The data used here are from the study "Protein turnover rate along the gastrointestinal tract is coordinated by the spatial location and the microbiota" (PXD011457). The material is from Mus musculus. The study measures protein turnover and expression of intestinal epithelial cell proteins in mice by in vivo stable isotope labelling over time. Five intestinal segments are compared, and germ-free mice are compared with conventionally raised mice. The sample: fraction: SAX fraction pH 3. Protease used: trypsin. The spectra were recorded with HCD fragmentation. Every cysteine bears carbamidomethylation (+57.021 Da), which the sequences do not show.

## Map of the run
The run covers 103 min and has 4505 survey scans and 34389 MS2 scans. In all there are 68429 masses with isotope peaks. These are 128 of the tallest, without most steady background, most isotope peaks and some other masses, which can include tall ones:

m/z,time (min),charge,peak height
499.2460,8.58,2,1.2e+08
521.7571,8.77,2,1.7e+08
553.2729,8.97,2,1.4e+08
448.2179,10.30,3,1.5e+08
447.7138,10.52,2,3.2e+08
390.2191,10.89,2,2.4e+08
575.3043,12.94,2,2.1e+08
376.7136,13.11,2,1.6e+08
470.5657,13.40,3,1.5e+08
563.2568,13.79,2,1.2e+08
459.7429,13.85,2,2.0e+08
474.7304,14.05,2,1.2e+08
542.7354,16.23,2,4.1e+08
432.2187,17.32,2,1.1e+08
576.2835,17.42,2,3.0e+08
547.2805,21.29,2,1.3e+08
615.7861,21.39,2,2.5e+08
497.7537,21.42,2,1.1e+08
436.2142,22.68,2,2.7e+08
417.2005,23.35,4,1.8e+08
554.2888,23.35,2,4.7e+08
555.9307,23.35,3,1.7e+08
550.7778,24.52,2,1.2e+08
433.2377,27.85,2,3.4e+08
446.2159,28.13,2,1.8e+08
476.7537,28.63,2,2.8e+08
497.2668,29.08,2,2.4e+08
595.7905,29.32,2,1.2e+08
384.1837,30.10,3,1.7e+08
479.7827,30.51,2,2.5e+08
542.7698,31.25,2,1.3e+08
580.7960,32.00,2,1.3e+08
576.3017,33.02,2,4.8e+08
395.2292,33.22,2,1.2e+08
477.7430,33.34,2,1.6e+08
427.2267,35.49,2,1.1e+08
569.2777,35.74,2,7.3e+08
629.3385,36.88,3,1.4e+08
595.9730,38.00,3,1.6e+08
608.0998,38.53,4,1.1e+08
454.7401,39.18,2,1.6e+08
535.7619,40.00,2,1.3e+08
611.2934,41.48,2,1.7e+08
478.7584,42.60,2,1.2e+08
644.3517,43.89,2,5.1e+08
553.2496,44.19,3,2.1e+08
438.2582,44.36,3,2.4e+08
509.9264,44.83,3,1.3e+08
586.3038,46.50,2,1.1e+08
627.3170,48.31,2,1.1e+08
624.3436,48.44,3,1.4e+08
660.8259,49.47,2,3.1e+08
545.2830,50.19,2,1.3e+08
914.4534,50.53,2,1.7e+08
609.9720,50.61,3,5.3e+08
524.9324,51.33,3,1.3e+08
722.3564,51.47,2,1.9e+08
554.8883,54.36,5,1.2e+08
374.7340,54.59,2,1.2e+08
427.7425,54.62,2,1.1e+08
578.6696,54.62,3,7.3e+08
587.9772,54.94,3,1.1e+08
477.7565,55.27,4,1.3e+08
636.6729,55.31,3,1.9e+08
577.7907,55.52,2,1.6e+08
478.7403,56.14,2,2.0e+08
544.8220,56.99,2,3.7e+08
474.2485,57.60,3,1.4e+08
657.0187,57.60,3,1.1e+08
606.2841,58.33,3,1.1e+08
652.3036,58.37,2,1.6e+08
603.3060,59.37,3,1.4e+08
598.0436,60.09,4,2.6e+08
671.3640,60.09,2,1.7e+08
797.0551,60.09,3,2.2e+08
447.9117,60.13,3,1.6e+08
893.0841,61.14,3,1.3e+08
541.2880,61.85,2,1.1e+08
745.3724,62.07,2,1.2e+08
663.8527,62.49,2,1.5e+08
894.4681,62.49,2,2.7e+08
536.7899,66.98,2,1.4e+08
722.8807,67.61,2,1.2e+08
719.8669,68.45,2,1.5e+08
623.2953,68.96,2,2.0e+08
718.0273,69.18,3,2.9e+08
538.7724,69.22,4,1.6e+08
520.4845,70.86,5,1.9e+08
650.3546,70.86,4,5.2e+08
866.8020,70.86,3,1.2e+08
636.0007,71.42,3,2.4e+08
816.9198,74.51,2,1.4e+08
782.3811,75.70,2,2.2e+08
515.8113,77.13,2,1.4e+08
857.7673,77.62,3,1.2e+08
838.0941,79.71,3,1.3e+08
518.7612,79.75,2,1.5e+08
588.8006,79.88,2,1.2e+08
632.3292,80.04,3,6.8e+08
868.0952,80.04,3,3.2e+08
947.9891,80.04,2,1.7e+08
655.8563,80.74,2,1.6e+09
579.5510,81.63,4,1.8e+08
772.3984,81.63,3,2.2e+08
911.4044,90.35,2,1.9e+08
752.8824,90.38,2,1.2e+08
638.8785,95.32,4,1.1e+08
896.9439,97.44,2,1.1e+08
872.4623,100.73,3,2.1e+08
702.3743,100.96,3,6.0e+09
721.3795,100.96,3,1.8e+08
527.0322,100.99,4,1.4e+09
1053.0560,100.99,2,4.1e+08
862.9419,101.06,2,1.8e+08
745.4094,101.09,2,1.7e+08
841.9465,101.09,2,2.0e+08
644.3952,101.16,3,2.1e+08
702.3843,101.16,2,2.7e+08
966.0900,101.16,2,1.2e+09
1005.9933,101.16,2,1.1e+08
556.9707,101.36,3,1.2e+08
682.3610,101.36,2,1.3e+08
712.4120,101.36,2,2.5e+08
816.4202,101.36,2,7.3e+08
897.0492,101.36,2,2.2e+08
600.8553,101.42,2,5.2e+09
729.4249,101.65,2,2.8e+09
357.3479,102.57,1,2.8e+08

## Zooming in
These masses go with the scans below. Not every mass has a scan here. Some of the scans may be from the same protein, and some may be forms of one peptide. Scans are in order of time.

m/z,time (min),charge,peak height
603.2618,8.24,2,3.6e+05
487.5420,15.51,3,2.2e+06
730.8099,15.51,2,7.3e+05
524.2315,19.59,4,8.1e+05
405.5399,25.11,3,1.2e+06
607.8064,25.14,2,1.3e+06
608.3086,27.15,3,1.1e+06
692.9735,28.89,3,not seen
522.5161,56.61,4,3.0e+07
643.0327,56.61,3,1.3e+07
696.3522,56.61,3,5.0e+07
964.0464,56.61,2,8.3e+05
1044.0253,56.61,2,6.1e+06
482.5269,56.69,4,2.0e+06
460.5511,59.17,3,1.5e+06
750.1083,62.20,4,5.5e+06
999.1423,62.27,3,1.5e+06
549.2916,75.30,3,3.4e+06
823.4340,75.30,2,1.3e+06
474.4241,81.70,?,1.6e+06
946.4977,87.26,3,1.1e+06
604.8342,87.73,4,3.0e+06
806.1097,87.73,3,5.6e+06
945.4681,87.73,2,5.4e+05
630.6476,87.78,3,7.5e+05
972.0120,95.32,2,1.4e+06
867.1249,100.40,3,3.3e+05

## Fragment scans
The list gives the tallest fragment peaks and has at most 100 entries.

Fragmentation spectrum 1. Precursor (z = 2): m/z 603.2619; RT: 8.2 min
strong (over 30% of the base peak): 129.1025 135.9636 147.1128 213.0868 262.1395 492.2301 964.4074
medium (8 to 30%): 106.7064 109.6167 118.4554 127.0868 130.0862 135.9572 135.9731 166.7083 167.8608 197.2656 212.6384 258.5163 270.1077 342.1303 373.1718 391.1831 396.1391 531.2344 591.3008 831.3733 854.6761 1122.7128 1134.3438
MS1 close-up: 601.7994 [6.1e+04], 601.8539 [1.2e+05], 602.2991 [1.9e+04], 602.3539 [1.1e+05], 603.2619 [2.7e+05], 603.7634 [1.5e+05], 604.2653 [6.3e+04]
Interpreted peaks:
- y1, 147.1128
- y2, 262.1395
- y3, 391.1831
- y4, 492.2301
- y5, 591.3008
- y8, 964.4074
- y9++, 531.2344
- y1-H2O, 129.1025
- y1-NH3, 130.0862
- y3-H2O, 373.1718
- y7-H2O, 831.3733
- internal PD, 213.0868
- internal GPD, 270.1077
- internal PDE, 342.1303
Peptide candidates:
* SGPDEEVTEDK (99%)
Source protein: Ankyrin-3 (Ank3, G5E8K5)

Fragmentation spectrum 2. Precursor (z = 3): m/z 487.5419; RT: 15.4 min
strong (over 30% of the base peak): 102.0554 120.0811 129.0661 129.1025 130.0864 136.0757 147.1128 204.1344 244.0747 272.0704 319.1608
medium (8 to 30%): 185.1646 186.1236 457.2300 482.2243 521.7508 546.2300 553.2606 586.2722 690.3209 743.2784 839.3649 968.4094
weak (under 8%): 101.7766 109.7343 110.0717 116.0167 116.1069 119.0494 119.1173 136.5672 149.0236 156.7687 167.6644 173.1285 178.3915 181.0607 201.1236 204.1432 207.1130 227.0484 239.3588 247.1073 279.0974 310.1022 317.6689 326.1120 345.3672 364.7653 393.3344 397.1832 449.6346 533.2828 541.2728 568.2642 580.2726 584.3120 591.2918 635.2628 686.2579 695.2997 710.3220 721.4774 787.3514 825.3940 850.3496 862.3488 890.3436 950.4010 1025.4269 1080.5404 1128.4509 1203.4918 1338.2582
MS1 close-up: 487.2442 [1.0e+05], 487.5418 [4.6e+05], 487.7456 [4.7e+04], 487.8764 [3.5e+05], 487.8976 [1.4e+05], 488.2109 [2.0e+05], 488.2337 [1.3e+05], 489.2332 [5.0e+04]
Interpreted peaks:
- y1, 147.1128
- y2, 204.1344
- y3, 319.1608
- y4, 482.2243
- y5, 553.2606
- y8++, 457.2300
- y9++, 521.7508
- y10++, 586.2722
- y1-H2O, 129.1025
- y1-NH3, 130.0864
- y2-H2O, 186.1236
- b2-H2O, 272.0704
- b5-H2O, 686.2579
- b6-H2O, 743.2784
- b7-H2O, 890.3436
- a1, 102.0554
- internal YD, 279.0974
- imm(F), 120.0811
- imm(Y), 136.0757
Peptide candidates:
* ECEERGFAYDGK (99%)
Source protein: Neurolysin, mitochondrial (Nln, Q91YP2)

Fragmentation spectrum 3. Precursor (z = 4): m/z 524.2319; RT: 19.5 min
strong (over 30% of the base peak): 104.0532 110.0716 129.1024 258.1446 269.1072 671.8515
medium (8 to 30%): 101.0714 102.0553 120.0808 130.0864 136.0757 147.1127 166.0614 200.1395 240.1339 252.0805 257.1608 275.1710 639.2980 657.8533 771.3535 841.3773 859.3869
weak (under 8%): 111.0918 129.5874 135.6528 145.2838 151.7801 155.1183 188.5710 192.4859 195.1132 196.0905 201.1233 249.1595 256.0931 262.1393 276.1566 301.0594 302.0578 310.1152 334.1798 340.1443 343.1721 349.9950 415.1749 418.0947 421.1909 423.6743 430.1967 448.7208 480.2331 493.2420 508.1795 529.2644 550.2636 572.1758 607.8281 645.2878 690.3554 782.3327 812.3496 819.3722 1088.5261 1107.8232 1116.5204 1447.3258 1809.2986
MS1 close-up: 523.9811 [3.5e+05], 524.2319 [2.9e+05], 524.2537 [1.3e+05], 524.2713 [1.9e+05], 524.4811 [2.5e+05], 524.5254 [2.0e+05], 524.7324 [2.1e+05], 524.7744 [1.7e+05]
Interpreted peaks:
- y1, 147.1127
- y2, 275.1710
- y7++, 423.6743
- b2, 269.1072
- b3, 340.1443
- b7, 859.3869
- b7++, 430.1967
- b10, 1116.5204
- y1-H2O, 129.1024
- y1-NH3, 130.0864
- y2-H2O, 257.1608
- y2-NH3, 258.1446
- y6-CH4SO, 645.2878
- b7-H2O, 841.3773
- b7-H2O++, 421.1909
- a10, 1088.5261
- internal TV, 201.1233
- internal HGD, 310.1152
- internal ARD, 343.1721
- internal HARD, 480.2331
- imm(Q), 101.0714
- imm(M), 104.0532
- imm(H), 110.0716
- imm(F), 120.0808
Peptide candidates:
* MHARDFTVSAMHGDM[+15.9949]DQK via the M+1 peak (75%)
* MHARDFTVSAM[+15.9949]HGDMDQK via the M+1 peak (15%)
Positional isomers that this scan does not fully resolve.
Source protein: Eukaryotic initiation factor 4A-I (Eif4a1, P60843)

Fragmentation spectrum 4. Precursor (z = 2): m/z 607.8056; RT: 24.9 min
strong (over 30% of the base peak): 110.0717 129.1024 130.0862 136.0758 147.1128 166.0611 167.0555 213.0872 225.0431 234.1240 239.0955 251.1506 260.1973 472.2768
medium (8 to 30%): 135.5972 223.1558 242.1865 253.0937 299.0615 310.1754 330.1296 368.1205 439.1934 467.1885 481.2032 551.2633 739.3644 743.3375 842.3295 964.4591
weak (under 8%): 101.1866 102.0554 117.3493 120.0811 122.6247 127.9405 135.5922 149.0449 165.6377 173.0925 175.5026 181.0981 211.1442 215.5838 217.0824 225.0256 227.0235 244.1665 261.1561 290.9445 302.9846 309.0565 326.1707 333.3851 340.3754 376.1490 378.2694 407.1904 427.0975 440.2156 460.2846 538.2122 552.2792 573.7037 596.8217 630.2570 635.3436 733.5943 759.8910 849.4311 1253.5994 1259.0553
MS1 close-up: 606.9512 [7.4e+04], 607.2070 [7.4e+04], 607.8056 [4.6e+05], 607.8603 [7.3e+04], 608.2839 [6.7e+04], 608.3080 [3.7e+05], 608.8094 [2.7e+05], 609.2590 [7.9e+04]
Interpreted peaks:
- y1, 147.1128
- y2, 260.1973
- y4, 472.2768
- y5, 635.3436
- y7, 849.4311
- y8, 964.4591
- y9++, 551.2633
- b2, 251.1506
- b4, 481.2032
- b6, 743.3375
- y1-H2O, 129.1024
- y1-NH3, 130.0862
- y2-H2O, 242.1865
- a2, 223.1558
- internal PD, 213.0872
- internal HD, 253.0937
- internal PDL, 326.1707
- internal DDV, 330.1296
- internal HDD, 368.1205
- internal YPD, 376.1490
- internal HDDV, 467.1885
- imm(H), 110.0717
- imm(Y), 136.0758
Peptide candidates:
* IHDDVYPDLK (99%)
Source protein: CAR-like soluble protein (Gm1123, Q1RME4)

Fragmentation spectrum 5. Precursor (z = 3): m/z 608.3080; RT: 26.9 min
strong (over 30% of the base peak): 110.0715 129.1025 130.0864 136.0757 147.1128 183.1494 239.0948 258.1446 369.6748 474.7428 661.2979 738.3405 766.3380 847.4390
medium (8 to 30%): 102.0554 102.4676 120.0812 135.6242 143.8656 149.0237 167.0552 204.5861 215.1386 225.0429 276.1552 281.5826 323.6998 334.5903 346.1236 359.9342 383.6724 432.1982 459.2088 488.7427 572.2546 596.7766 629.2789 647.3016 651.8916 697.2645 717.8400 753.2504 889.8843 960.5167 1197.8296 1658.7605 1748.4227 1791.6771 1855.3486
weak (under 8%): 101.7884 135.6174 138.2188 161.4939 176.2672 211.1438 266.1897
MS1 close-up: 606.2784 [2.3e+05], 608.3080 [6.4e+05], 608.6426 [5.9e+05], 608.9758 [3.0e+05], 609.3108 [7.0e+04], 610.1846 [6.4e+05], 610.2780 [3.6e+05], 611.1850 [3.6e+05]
Interpreted peaks:
- y1, 147.1128
- y2, 276.1552
- y7, 847.4390
- y8, 960.5167
- b4, 572.2546
- b5, 629.2789
- b6, 766.3380
- b6++, 383.6724
- b7++, 432.1982
- b8++, 488.7427
- b10++, 596.7766
- b11++, 661.2979
- b12++, 717.8400
- y1-H2O, 129.1025
- y1-NH3, 130.0864
- y2-H2O, 258.1446
- a6, 738.3405
- internal PI-CO, 183.1494
- internal PI, 211.1438
- internal IT, 215.1386
- internal TDE, 346.1236
- internal ITDE, 459.2088
- imm(E), 102.0554
- imm(H), 110.0715
- imm(Y), 136.0757
Peptide candidates:
* HYRDGHPITDELLEK (99%)
Source protein: Neurolysin, mitochondrial (Nln, Q91YP2)

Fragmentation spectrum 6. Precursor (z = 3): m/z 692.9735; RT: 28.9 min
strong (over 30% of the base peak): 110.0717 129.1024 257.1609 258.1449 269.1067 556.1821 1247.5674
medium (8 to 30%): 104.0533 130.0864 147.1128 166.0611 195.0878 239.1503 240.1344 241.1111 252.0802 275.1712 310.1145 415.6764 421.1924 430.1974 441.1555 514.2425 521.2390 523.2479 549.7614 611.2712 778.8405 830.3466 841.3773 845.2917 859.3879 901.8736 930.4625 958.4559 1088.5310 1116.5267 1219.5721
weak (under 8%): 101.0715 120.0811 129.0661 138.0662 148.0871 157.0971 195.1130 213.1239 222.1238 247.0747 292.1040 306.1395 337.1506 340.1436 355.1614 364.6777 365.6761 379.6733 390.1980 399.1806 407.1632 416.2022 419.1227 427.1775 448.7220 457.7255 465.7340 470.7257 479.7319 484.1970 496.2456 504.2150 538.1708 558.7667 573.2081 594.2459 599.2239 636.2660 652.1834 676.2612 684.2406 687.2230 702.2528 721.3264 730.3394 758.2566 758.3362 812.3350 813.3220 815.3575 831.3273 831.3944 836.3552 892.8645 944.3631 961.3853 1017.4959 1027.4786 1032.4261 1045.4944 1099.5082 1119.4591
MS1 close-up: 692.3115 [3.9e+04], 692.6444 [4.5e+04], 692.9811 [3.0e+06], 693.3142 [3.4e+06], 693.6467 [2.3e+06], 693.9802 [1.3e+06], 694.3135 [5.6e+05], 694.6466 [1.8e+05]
Interpreted peaks:
- y1, 147.1128
- y2, 275.1712
- y3, 390.1980
- y4, 521.2390
- y5, 636.2660
- y7, 830.3466
- y7++, 415.6764
- y8, 961.3853
- y9, 1032.4261
- y10, 1119.4591
- b2, 269.1067
- b3, 340.1436
- b4, 496.2456
- b5, 611.2712
- b5++, 306.1395
- b6, 758.3362
- b6++, 379.6733
- b7, 859.3879
- b7++, 430.1974
- b8, 958.4559
- b8++, 479.7319
- b9, 1045.4944
- b9++, 523.2479
- b10, 1116.5267
- b10++, 558.7667
- b11, 1247.5674
- b13++, 721.3264
- b14++, 778.8405
- b16++, 901.8736
- y1-H2O, 129.1024
- y1-NH3, 130.0864
- y2-H2O, 257.1609
- y2-NH3, 258.1449
- y4-NH3, 504.2150
- y6-NH3, 676.2612
- y7-H2O, 812.3350
- y7-NH3, 813.3220
- y7-NH3++, 407.1632
- y8-NH3, 944.3631
- b5-NH3, 594.2459
- b7-H2O, 841.3773
- b7-H2O++, 421.1924
- b8-H2O++, 470.7257
- b9-H2O, 1027.4786
- b9-H2O++, 514.2425
- b10-NH3, 1099.5082
- b10-H2O++, 549.7614
- b16-H2O++, 892.8645
- a2, 241.1111
- a7, 831.3944
- a8, 930.4625
- a9, 1017.4959
- a10, 1088.5310
- a11, 1219.5721
- internal HG, 195.0878
- internal DM, 247.0747
- internal HGD, 310.1145
- internal GDMD, 419.1227
- internal SAMH, 427.1775
- internal MHGD, 441.1555
- imm(Q), 101.0715
- imm(M), 104.0533
- imm(H), 110.0717
- imm(F), 120.0811
Peptide candidates:
* MHARDFTVSAMHGDMDQK (99%)
Source protein: Eukaryotic initiation factor 4A-I (Eif4a1, P60843)

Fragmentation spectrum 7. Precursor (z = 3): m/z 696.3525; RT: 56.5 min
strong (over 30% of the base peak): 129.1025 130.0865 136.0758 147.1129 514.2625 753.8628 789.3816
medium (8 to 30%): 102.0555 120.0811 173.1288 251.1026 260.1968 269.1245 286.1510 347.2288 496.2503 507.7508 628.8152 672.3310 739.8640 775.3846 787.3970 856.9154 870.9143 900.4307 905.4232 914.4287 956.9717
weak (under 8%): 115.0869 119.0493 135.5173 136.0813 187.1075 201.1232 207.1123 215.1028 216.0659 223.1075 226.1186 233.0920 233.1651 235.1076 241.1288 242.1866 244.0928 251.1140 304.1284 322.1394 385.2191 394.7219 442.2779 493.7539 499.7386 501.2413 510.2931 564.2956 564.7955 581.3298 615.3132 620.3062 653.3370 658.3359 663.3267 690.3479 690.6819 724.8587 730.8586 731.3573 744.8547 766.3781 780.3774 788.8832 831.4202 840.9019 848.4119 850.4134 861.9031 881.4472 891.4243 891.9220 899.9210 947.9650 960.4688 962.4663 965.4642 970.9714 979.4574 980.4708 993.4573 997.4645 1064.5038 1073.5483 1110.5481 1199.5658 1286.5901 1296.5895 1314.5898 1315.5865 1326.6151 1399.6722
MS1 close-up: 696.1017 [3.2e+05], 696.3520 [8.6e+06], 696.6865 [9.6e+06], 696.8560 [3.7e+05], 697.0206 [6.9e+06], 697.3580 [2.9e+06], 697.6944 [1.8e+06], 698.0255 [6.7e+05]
Interpreted peaks:
- y1, 147.1129
- y2, 260.1968
- y3, 347.2288
- y4, 510.2931
- y5, 581.3298
- y7, 831.4202
- y8, 960.4688
- y9, 1073.5483
- y13++, 787.3970
- y16+++, 653.3370
- b2, 286.1510
- b4, 514.2625
- b5, 615.3132
- b8++, 507.7508
- b9++, 564.2956
- b10++, 628.8152
- b11++, 672.3310
- b12++, 753.8628
- b13++, 789.3816
- b14++, 870.9143
- b15++, 914.4287
- b16++, 970.9714
- y1-H2O, 129.1025
- y1-NH3, 130.0865
- y2-H2O, 242.1866
- b2-NH3, 269.1245
- b4-H2O, 496.2503
- b8-NH3, 997.4645
- b9-NH3, 1110.5481
- b10-NH3++, 620.3062
- b11-H2O++, 663.3267
- b12-H2O++, 744.8547
- b13-H2O++, 780.3774
- b14-H2O++, 861.9031
- b15-H2O++, 905.4232
- b16-NH3++, 962.4663
- a1, 102.0555
- precursor-H2O+++, 690.3479
- precursor-NH3+++, 690.6819
- internal SL-CO, 173.1288
- internal SL, 201.1232
- internal YA-CO, 207.1123
- internal SY-CO, 223.1075
- internal SY-H2O, 233.0920
- internal YA, 235.1076
- internal NE, 244.0928
- internal SY, 251.1026
- internal SYA-H2O, 304.1284
- internal SYA, 322.1394
- internal RID, 385.2191
- internal TRNE, 501.2413
- imm(Y), 136.0758
- b9++ isotope, 564.7955
Peptide candidates:
* ERIDTRNELESYAYSLK (99%)
Source protein: Endoplasmic reticulum chaperone BiP (Hspa5, P20029)

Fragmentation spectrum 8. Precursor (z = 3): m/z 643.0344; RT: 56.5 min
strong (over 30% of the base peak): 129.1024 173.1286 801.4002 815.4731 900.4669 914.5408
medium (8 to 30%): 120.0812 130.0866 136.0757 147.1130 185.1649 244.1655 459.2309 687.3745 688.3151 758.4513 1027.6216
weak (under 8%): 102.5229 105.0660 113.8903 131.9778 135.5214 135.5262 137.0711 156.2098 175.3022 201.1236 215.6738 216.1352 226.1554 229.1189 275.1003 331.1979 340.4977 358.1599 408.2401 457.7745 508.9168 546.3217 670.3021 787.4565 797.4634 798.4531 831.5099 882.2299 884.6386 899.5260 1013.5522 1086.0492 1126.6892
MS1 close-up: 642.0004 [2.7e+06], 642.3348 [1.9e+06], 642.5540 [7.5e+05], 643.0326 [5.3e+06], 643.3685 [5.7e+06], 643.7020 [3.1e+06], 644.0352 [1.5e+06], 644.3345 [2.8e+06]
Interpreted peaks:
- y1, 147.1130
- y2, 244.1655
- y7, 758.4513
- y8, 815.4731
- y8++, 408.2401
- y9, 914.5408
- y9++, 457.7745
- y10, 1027.6216
- y11, 1126.6892
- b2, 216.1352
- b6, 688.3151
- b7, 801.4002
- b8, 900.4669
- b9, 1013.5522
- y1-H2O, 129.1024
- y1-NH3, 130.0866
- y2-H2O, 226.1554
- y8-H2O, 797.4634
- y8-NH3, 798.4531
- b6-H2O, 670.3021
- internal DI-CO, 201.1236
- internal DI, 229.1189
- internal IDE, 358.1599
Peptide candidates:
* KSDIDEIVLVGGSTRIPK (99%)
Source protein: Endoplasmic reticulum chaperone BiP (Hspa5, P20029)

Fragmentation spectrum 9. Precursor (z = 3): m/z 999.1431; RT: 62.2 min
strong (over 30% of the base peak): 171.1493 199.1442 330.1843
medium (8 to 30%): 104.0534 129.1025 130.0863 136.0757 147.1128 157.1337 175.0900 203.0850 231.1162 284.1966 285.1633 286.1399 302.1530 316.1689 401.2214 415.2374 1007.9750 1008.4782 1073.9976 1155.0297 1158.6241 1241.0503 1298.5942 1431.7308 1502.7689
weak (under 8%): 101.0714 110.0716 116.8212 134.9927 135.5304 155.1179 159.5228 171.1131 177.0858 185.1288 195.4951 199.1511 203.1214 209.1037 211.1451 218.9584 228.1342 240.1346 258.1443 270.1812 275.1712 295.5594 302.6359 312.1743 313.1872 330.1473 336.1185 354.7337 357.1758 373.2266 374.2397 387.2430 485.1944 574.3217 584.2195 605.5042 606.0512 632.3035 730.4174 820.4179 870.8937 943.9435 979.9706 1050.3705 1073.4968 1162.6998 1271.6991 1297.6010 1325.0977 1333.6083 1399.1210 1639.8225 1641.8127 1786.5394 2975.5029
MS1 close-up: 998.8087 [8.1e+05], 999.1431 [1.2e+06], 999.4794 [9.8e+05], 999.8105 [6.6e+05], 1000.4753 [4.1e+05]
Interpreted peaks:
- y1, 147.1128
- y2, 275.1712
- y3, 374.2397
- y5, 574.3217
- y6, 730.4174
- y11, 1158.6241
- y12, 1271.6991
- y13, 1431.7308
- y14, 1502.7689
- y15, 1639.8225
- y15++, 820.4179
- y17++, 943.9435
- y19++, 1007.9750
- y20++, 1073.4968
- y21++, 1155.0297
- y23++, 1241.0503
- y24++, 1297.6010
- b2, 199.1442
- b3, 330.1843
- b4, 401.2214
- y1-H2O, 129.1025
- y1-NH3, 130.0863
- y2-NH3, 258.1443
- b3-H2O, 312.1743
- a2, 171.1493
- a4, 373.2266
- internal AL-CO, 157.1337
- internal LG, 171.1131
- internal MA-CO, 175.0900
- internal AL, 185.1288
- internal MA, 203.0850
- internal VM-CO, 203.1214
- internal HA, 209.1037
- internal VQ, 228.1342
- internal VM, 231.1162
- internal LGD, 286.1399
- internal VMA, 302.1530
- internal MAL, 316.1689
- internal GDY, 336.1185
- internal EVQ, 357.1758
- internal VMAL, 415.2374
- imm(Q), 101.0714
- imm(M), 104.0534
- imm(H), 110.0716
- imm(Y), 136.0757
- y19++ isotope, 1008.4782
- y20++ isotope, 1073.9976
Peptide candidates:
* VVMALGDYMGASCHACIGGTNVRAEVQK via the M+1 peak (99%)
Source protein: Eukaryotic initiation factor 4A-I (Eif4a1, P60843)

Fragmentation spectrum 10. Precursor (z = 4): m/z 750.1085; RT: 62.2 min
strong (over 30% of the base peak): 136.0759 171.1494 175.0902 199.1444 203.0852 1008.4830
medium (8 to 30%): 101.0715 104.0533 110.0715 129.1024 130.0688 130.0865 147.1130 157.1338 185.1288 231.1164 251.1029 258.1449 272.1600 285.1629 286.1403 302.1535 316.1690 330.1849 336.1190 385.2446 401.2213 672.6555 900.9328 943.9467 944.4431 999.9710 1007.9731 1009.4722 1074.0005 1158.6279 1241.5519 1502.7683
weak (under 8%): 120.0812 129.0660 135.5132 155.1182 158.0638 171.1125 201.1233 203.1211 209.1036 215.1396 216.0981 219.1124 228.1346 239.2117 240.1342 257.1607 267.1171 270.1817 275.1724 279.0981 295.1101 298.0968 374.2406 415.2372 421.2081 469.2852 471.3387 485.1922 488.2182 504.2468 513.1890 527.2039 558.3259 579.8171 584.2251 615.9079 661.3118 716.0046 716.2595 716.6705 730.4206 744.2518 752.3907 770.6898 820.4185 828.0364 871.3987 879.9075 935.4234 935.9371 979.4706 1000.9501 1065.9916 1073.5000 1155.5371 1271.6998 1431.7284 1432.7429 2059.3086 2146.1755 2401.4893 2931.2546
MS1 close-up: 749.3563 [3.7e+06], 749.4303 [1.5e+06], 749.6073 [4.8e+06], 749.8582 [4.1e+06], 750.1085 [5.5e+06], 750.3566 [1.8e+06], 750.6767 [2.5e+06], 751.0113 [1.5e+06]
Interpreted peaks:
- y1, 147.1130
- y2, 275.1724
- y3, 374.2406
- y6, 730.4206
- y11, 1158.6279
- y11++, 579.8171
- y12, 1271.6998
- y13, 1431.7284
- y14, 1502.7683
- y15++, 820.4185
- y17++, 943.9467
- y18++, 979.4706
- y19++, 1007.9731
- y20++, 1073.5000
- y20+++, 716.0046
- b2, 199.1444
- b3, 330.1849
- b4, 401.2213
- y1-H2O, 129.1024
- y1-NH3, 130.0865
- y2-H2O, 257.1607
- y2-NH3, 258.1449
- a2, 171.1494
- internal GA, 129.0660
- internal AL-CO, 157.1338
- internal LG, 171.1125
- internal MA-CO, 175.0902
- internal AL, 185.1288
- internal MA, 203.0852
- internal VM-CO, 203.1211
- internal HA, 209.1036
- internal TN, 216.0981
- internal VQ, 228.1346
- internal VM, 231.1164
- internal DY-CO, 251.1029
- internal YM-CO, 267.1171
- internal DY, 279.0981
- internal LGD, 286.1403
- internal YM, 295.1101
- internal CH, 298.0968
- internal VMA, 302.1535
- internal MAL, 316.1690
- internal GDY, 336.1190
- internal VMAL, 415.2372
- imm(Q), 101.0715
- imm(M), 104.0533
- imm(H), 110.0715
- imm(Y), 136.0759
- y17++ isotope, 944.4431
- y19++ isotope, 1008.4830
- y20++ isotope, 1074.0005
- y13 isotope, 1432.7429
Peptide candidates:
* VVMALGDYMGASCHACIGGTNVRAEVQK via the M+3 peak (99%)
Source protein: Eukaryotic initiation factor 4A-I (Eif4a1, P60843)

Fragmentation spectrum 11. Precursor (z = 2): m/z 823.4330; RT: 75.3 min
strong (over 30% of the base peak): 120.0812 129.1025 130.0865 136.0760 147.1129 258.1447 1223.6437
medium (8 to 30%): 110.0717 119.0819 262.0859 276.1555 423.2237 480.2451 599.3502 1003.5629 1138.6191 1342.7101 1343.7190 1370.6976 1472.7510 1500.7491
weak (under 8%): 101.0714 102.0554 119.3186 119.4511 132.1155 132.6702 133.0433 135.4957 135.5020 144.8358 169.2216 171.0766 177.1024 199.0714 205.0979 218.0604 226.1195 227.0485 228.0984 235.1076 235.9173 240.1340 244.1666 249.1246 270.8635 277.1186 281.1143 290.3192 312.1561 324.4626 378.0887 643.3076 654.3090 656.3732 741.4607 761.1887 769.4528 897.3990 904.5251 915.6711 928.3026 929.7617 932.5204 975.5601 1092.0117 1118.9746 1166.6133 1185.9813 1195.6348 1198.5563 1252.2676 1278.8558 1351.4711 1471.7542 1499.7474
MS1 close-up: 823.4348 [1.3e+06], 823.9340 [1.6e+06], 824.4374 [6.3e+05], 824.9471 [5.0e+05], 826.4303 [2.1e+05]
Interpreted peaks:
- y1, 147.1129
- y2, 276.1555
- y3, 423.2237
- y4, 480.2451
- y5, 643.3076
- b5, 599.3502
- b6, 656.3732
- b7, 769.4528
- b8, 932.5204
- b9, 1003.5629
- b10, 1166.6133
- b11, 1223.6437
- b12, 1370.6976
- b13, 1499.7474
- y1-H2O, 129.1025
- y1-NH3, 130.0865
- y2-H2O, 258.1447
- b2-H2O, 199.0714
- b3-H2O, 312.1561
- a1, 102.0554
- a7, 741.4607
- a8, 904.5251
- a9, 975.5601
- a10, 1138.6191
- a12, 1342.7101
- a13, 1471.7542
- internal GF-CO, 177.1024
- internal GF, 205.0979
- internal YA, 235.1076
- internal FE-CO, 249.1246
- internal FE, 277.1186
- imm(F), 120.0812
- imm(Y), 136.0760
- a12 isotope, 1343.7190
Peptide candidates:
* ESLLRGIYAYGFEK (99%)
Source protein: Eukaryotic initiation factor 4A-I (Eif4a1, P60843) (or a close relative)

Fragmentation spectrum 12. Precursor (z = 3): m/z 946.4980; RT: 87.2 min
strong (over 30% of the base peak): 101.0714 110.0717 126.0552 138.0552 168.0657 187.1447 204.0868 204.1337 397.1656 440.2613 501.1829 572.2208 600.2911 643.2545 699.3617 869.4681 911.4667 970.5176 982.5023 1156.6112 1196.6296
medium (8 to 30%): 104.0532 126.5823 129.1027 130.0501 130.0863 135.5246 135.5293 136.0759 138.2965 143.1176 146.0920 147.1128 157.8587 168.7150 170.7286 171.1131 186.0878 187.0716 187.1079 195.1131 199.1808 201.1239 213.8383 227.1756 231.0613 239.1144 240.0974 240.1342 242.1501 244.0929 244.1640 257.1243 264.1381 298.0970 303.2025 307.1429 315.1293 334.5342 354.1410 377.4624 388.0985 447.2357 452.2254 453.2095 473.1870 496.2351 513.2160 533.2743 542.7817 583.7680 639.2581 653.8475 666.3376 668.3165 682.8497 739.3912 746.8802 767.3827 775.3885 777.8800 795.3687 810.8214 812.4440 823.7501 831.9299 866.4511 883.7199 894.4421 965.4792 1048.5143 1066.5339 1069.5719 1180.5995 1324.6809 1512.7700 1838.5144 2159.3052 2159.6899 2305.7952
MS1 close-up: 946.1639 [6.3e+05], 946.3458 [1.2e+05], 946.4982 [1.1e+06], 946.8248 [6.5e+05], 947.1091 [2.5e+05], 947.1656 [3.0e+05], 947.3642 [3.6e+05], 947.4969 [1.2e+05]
Interpreted peaks:
- y1, 147.1128
- y2, 204.1337
- y3, 303.2025
- y4, 440.2613
- y5, 600.2911
- y6, 699.3617
- y7, 812.4440
- y8, 869.4681
- y9, 970.5176
- y10, 1069.5719
- y11, 1156.6112
- y15, 1512.7700
- b2, 257.1243
- b8, 911.4667
- b9, 982.5023
- b11, 1196.6296
- b12, 1324.6809
- y1-H2O, 129.1027
- y1-NH3, 130.0863
- y2-NH3, 187.1079
- b2-H2O, 239.1144
- b2-NH3, 240.0974
- b3-NH3, 354.1410
- b4-H2O, 452.2254
- b4-NH3, 453.2095
- b7-NH3, 795.3687
- b8-NH3, 894.4421
- b8-H2O++, 447.2357
- b9-NH3, 965.4792
- b10-NH3, 1066.5339
- b10-H2O++, 533.2743
- b12-H2O++, 653.8475
- b13-NH3++, 682.8497
- b14-H2O++, 746.8802
- b15-H2O++, 775.3885
- b16-H2O++, 831.9299
- a1, 101.0714
- internal AV-CO, 143.1176
- internal AV, 171.1131
- internal QG, 186.0878
- internal GE, 187.0716
- internal LS, 201.1239
- internal LQ, 242.1501
- internal GEG, 244.0929
- internal CH, 298.0970
- internal QGE, 315.1293
- internal VCH, 397.1656
- internal VCHV, 496.2351
- imm(H), 110.0717
Peptide candidates:
* QQNVDRAVATLQGEGLSVTGIVCHVGK via the M+1 peak (99%)
Source protein: Dehydrogenase/reductase SDR family member 4 (Dhrs4, Q99LB2)

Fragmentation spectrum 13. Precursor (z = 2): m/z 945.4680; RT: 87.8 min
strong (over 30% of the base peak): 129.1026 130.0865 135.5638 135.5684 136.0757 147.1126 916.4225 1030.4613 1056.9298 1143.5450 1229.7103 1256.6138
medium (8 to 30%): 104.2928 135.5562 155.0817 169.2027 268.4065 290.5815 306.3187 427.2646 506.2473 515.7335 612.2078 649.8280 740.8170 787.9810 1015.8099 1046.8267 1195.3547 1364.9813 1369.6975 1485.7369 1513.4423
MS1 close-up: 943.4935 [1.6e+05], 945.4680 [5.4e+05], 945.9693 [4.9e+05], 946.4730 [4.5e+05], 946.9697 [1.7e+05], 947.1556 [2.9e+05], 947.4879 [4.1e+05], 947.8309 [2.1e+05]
Interpreted peaks:
- y1, 147.1126
- y4, 506.2473
- b8, 916.4225
- b9, 1030.4613
- b9++, 515.7335
- b10, 1143.5450
- y1-H2O, 129.1026
- y1-NH3, 130.0865
Peptide candidates:
* AGMERELENIIQETEK (90%)
Source protein: Protein OS-9 (Os9, Q8K2C7)

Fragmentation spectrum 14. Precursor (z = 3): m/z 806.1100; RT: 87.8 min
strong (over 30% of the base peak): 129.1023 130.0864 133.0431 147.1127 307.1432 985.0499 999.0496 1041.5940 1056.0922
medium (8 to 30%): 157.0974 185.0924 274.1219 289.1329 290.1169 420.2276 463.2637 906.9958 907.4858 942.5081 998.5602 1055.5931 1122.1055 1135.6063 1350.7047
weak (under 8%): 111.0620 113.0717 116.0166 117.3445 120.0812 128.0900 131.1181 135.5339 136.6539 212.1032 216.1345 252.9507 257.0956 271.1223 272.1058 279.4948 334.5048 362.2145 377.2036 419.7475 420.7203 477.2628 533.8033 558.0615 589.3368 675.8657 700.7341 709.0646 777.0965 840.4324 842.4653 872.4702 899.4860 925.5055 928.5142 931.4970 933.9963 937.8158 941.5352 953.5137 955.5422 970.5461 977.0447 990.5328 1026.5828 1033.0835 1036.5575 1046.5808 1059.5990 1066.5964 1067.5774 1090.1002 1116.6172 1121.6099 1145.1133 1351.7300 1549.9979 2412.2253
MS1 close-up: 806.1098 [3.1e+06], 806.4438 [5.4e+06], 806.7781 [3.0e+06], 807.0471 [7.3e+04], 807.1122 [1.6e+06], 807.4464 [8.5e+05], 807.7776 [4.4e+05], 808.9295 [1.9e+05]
Interpreted peaks:
- y1, 147.1127
- y2, 307.1432
- y3, 420.2276
- y8, 1036.5575
- y12++, 675.8657
- y19++, 1059.5990
- y20++, 1116.6172
- y21+++, 777.0965
- b2, 185.0924
- b8, 840.4324
- b8++, 420.7203
- b9, 953.5137
- b9++, 477.2628
- b10, 1066.5964
- b10++, 533.8033
- b16++, 842.4653
- b17++, 906.9958
- b18++, 942.5081
- b19++, 999.0496
- b20++, 1055.5931
- b21++, 1135.6063
- y1-H2O, 129.1023
- y1-NH3, 130.0864
- y2-H2O, 289.1329
- y2-NH3, 290.1169
- y7-NH3, 872.4702
- b18-NH3++, 933.9963
- b19-NH3++, 990.5328
- b20-H2O++, 1046.5808
- a2, 157.0974
- internal PN, 212.1032
- internal IC, 274.1219
- imm(F), 120.0812
- imm(C(cam)), 133.0431
- b20++ isotope, 1056.0922
Peptide candidates:
* SPNGTIRNILGGTVFREAIICK (99%)
Source protein: Isocitrate dehydrogenase [NADP] cytoplasmic (Idh1, O88844)

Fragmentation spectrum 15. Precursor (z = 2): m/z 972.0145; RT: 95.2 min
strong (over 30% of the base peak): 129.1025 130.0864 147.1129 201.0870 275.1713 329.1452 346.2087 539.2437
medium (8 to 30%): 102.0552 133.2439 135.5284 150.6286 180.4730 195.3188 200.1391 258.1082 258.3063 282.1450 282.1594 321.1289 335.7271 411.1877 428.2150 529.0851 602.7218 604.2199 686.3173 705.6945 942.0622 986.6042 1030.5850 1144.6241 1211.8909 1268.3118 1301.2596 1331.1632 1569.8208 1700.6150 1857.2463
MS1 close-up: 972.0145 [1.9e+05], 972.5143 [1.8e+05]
Interpreted peaks:
- y1, 147.1129
- y3, 275.1713
- y4, 346.2087
- y11, 1030.5850
- y12, 1144.6241
- b3, 282.1450
- b4, 411.1877
- b5, 539.2437
- b6, 686.3173
- y1-H2O, 129.1025
- y1-NH3, 130.0864
- y2-H2O, 200.1391
- internal AE, 201.0870
- internal EQ, 258.1082
- internal AEQ, 329.1452
- internal VAEQ, 428.2150
- imm(E), 102.0552
Peptide candidates:
* [-17.0265]-QVAEQFLNMRGGLGLAGAK (99%)
Source protein: Cytochrome b-c1 complex subunit 2, mitochondrial (Uqcrc2, Q9DB77)

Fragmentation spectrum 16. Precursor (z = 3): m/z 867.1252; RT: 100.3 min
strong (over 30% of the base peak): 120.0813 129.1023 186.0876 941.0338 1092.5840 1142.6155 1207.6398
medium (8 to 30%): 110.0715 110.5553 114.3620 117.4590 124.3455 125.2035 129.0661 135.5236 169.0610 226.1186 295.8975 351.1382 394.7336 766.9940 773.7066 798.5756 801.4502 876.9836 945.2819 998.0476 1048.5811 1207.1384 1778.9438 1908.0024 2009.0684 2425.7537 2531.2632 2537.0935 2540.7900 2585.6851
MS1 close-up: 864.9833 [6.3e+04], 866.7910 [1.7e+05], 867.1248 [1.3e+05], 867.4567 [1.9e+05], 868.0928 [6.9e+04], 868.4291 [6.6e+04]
Interpreted peaks:
- y17++, 941.0338
- y18++, 998.0476
- y19++, 1048.5811
- y21++, 1142.6155
- y22++, 1207.1384
- b2, 186.0876
- y1-H2O, 129.1023
- b2-NH3, 169.0610
- imm(H), 110.0715
- imm(F), 120.0813
- y22++ isotope, 1207.6398
Peptide candidates:
* GQETSTNPIASIFAWSRGLAHRAK via the M+1 peak (60%)
Source protein: Isocitrate dehydrogenase [NADP] cytoplasmic (Idh1, O88844), if the peptide is right

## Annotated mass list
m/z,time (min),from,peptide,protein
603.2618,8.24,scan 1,SGPDEEVTEDK,Ank3
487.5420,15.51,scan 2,ECEERGFAYDGK,Nln
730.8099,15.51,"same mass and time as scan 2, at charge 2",ECEERGFAYDGK,Nln
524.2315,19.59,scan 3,MHARDFTVSAMHGDM[+15.9949]DQK via the M+1 peak (site uncertain),Eif4a1
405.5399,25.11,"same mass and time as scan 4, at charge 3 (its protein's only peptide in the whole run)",IHDDVYPDLK,CAR-like soluble protein (Q1RME4) (rests on one peptide)
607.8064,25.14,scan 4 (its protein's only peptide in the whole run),IHDDVYPDLK,CAR-like soluble protein (Q1RME4) (rests on one peptide)
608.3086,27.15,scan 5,HYRDGHPITDELLEK,Nln
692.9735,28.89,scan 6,MHARDFTVSAMHGDMDQK,Eif4a1
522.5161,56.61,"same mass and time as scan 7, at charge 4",ERIDTRNELESYAYSLK,Hspa5
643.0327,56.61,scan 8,KSDIDEIVLVGGSTRIPK,Hspa5
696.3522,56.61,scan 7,ERIDTRNELESYAYSLK,Hspa5
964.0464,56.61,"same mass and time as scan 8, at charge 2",KSDIDEIVLVGGSTRIPK,Hspa5
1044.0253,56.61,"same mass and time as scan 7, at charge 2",ERIDTRNELESYAYSLK,Hspa5
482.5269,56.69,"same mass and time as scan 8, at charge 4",KSDIDEIVLVGGSTRIPK,Hspa5
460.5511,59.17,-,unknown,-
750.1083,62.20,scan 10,VVMALGDYMGASCHACIGGTNVRAEVQK via the M+3 peak,Eif4a1
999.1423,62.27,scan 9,VVMALGDYMGASCHACIGGTNVRAEVQK via the M+1 peak,Eif4a1
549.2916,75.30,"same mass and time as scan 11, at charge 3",ESLLRGIYAYGFEK,Eif4a1 (or a close relative)
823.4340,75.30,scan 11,ESLLRGIYAYGFEK,Eif4a1 (or a close relative)
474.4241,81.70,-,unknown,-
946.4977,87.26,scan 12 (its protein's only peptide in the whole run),QQNVDRAVATLQGEGLSVTGIVCHVGK via the M+1 peak,Dhrs4 (rests on one peptide)
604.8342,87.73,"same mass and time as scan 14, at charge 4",SPNGTIRNILGGTVFREAIICK,Idh1
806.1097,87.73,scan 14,SPNGTIRNILGGTVFREAIICK,Idh1
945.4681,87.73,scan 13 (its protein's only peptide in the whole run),AGMERELENIIQETEK,Os9 (rests on one peptide)
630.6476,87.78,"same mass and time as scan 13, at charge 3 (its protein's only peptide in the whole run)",AGMERELENIIQETEK,Os9 (rests on one peptide)
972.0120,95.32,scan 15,[-17.0265]-QVAEQFLNMRGGLGLAGAK,Uqcrc2
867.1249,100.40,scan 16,GQETSTNPIASIFAWSRGLAHRAK via the M+1 peak (uncertain),"Idh1, if the peptide is right"

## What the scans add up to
- Scans 2 and 5: 2 peptides of Neurolysin, mitochondrial (Nln, Q91YP2). These scans cover residues 344-355 and 548-562 of its 704 residues.
- Scans 3, 6, 9, 10 and 11: 3 peptides of Eukaryotic initiation factor 4A-I (Eif4a1, P60843). These scans cover residues 41-54, 119-146 and 292-309 of its 406 residues. 1 of the peptides could also come from a close relative.
- Scans 7 and 8: 2 peptides of Endoplasmic reticulum chaperone BiP (Hspa5, P20029). These scans cover residues 354-371 and 558-574 of its 655 residues.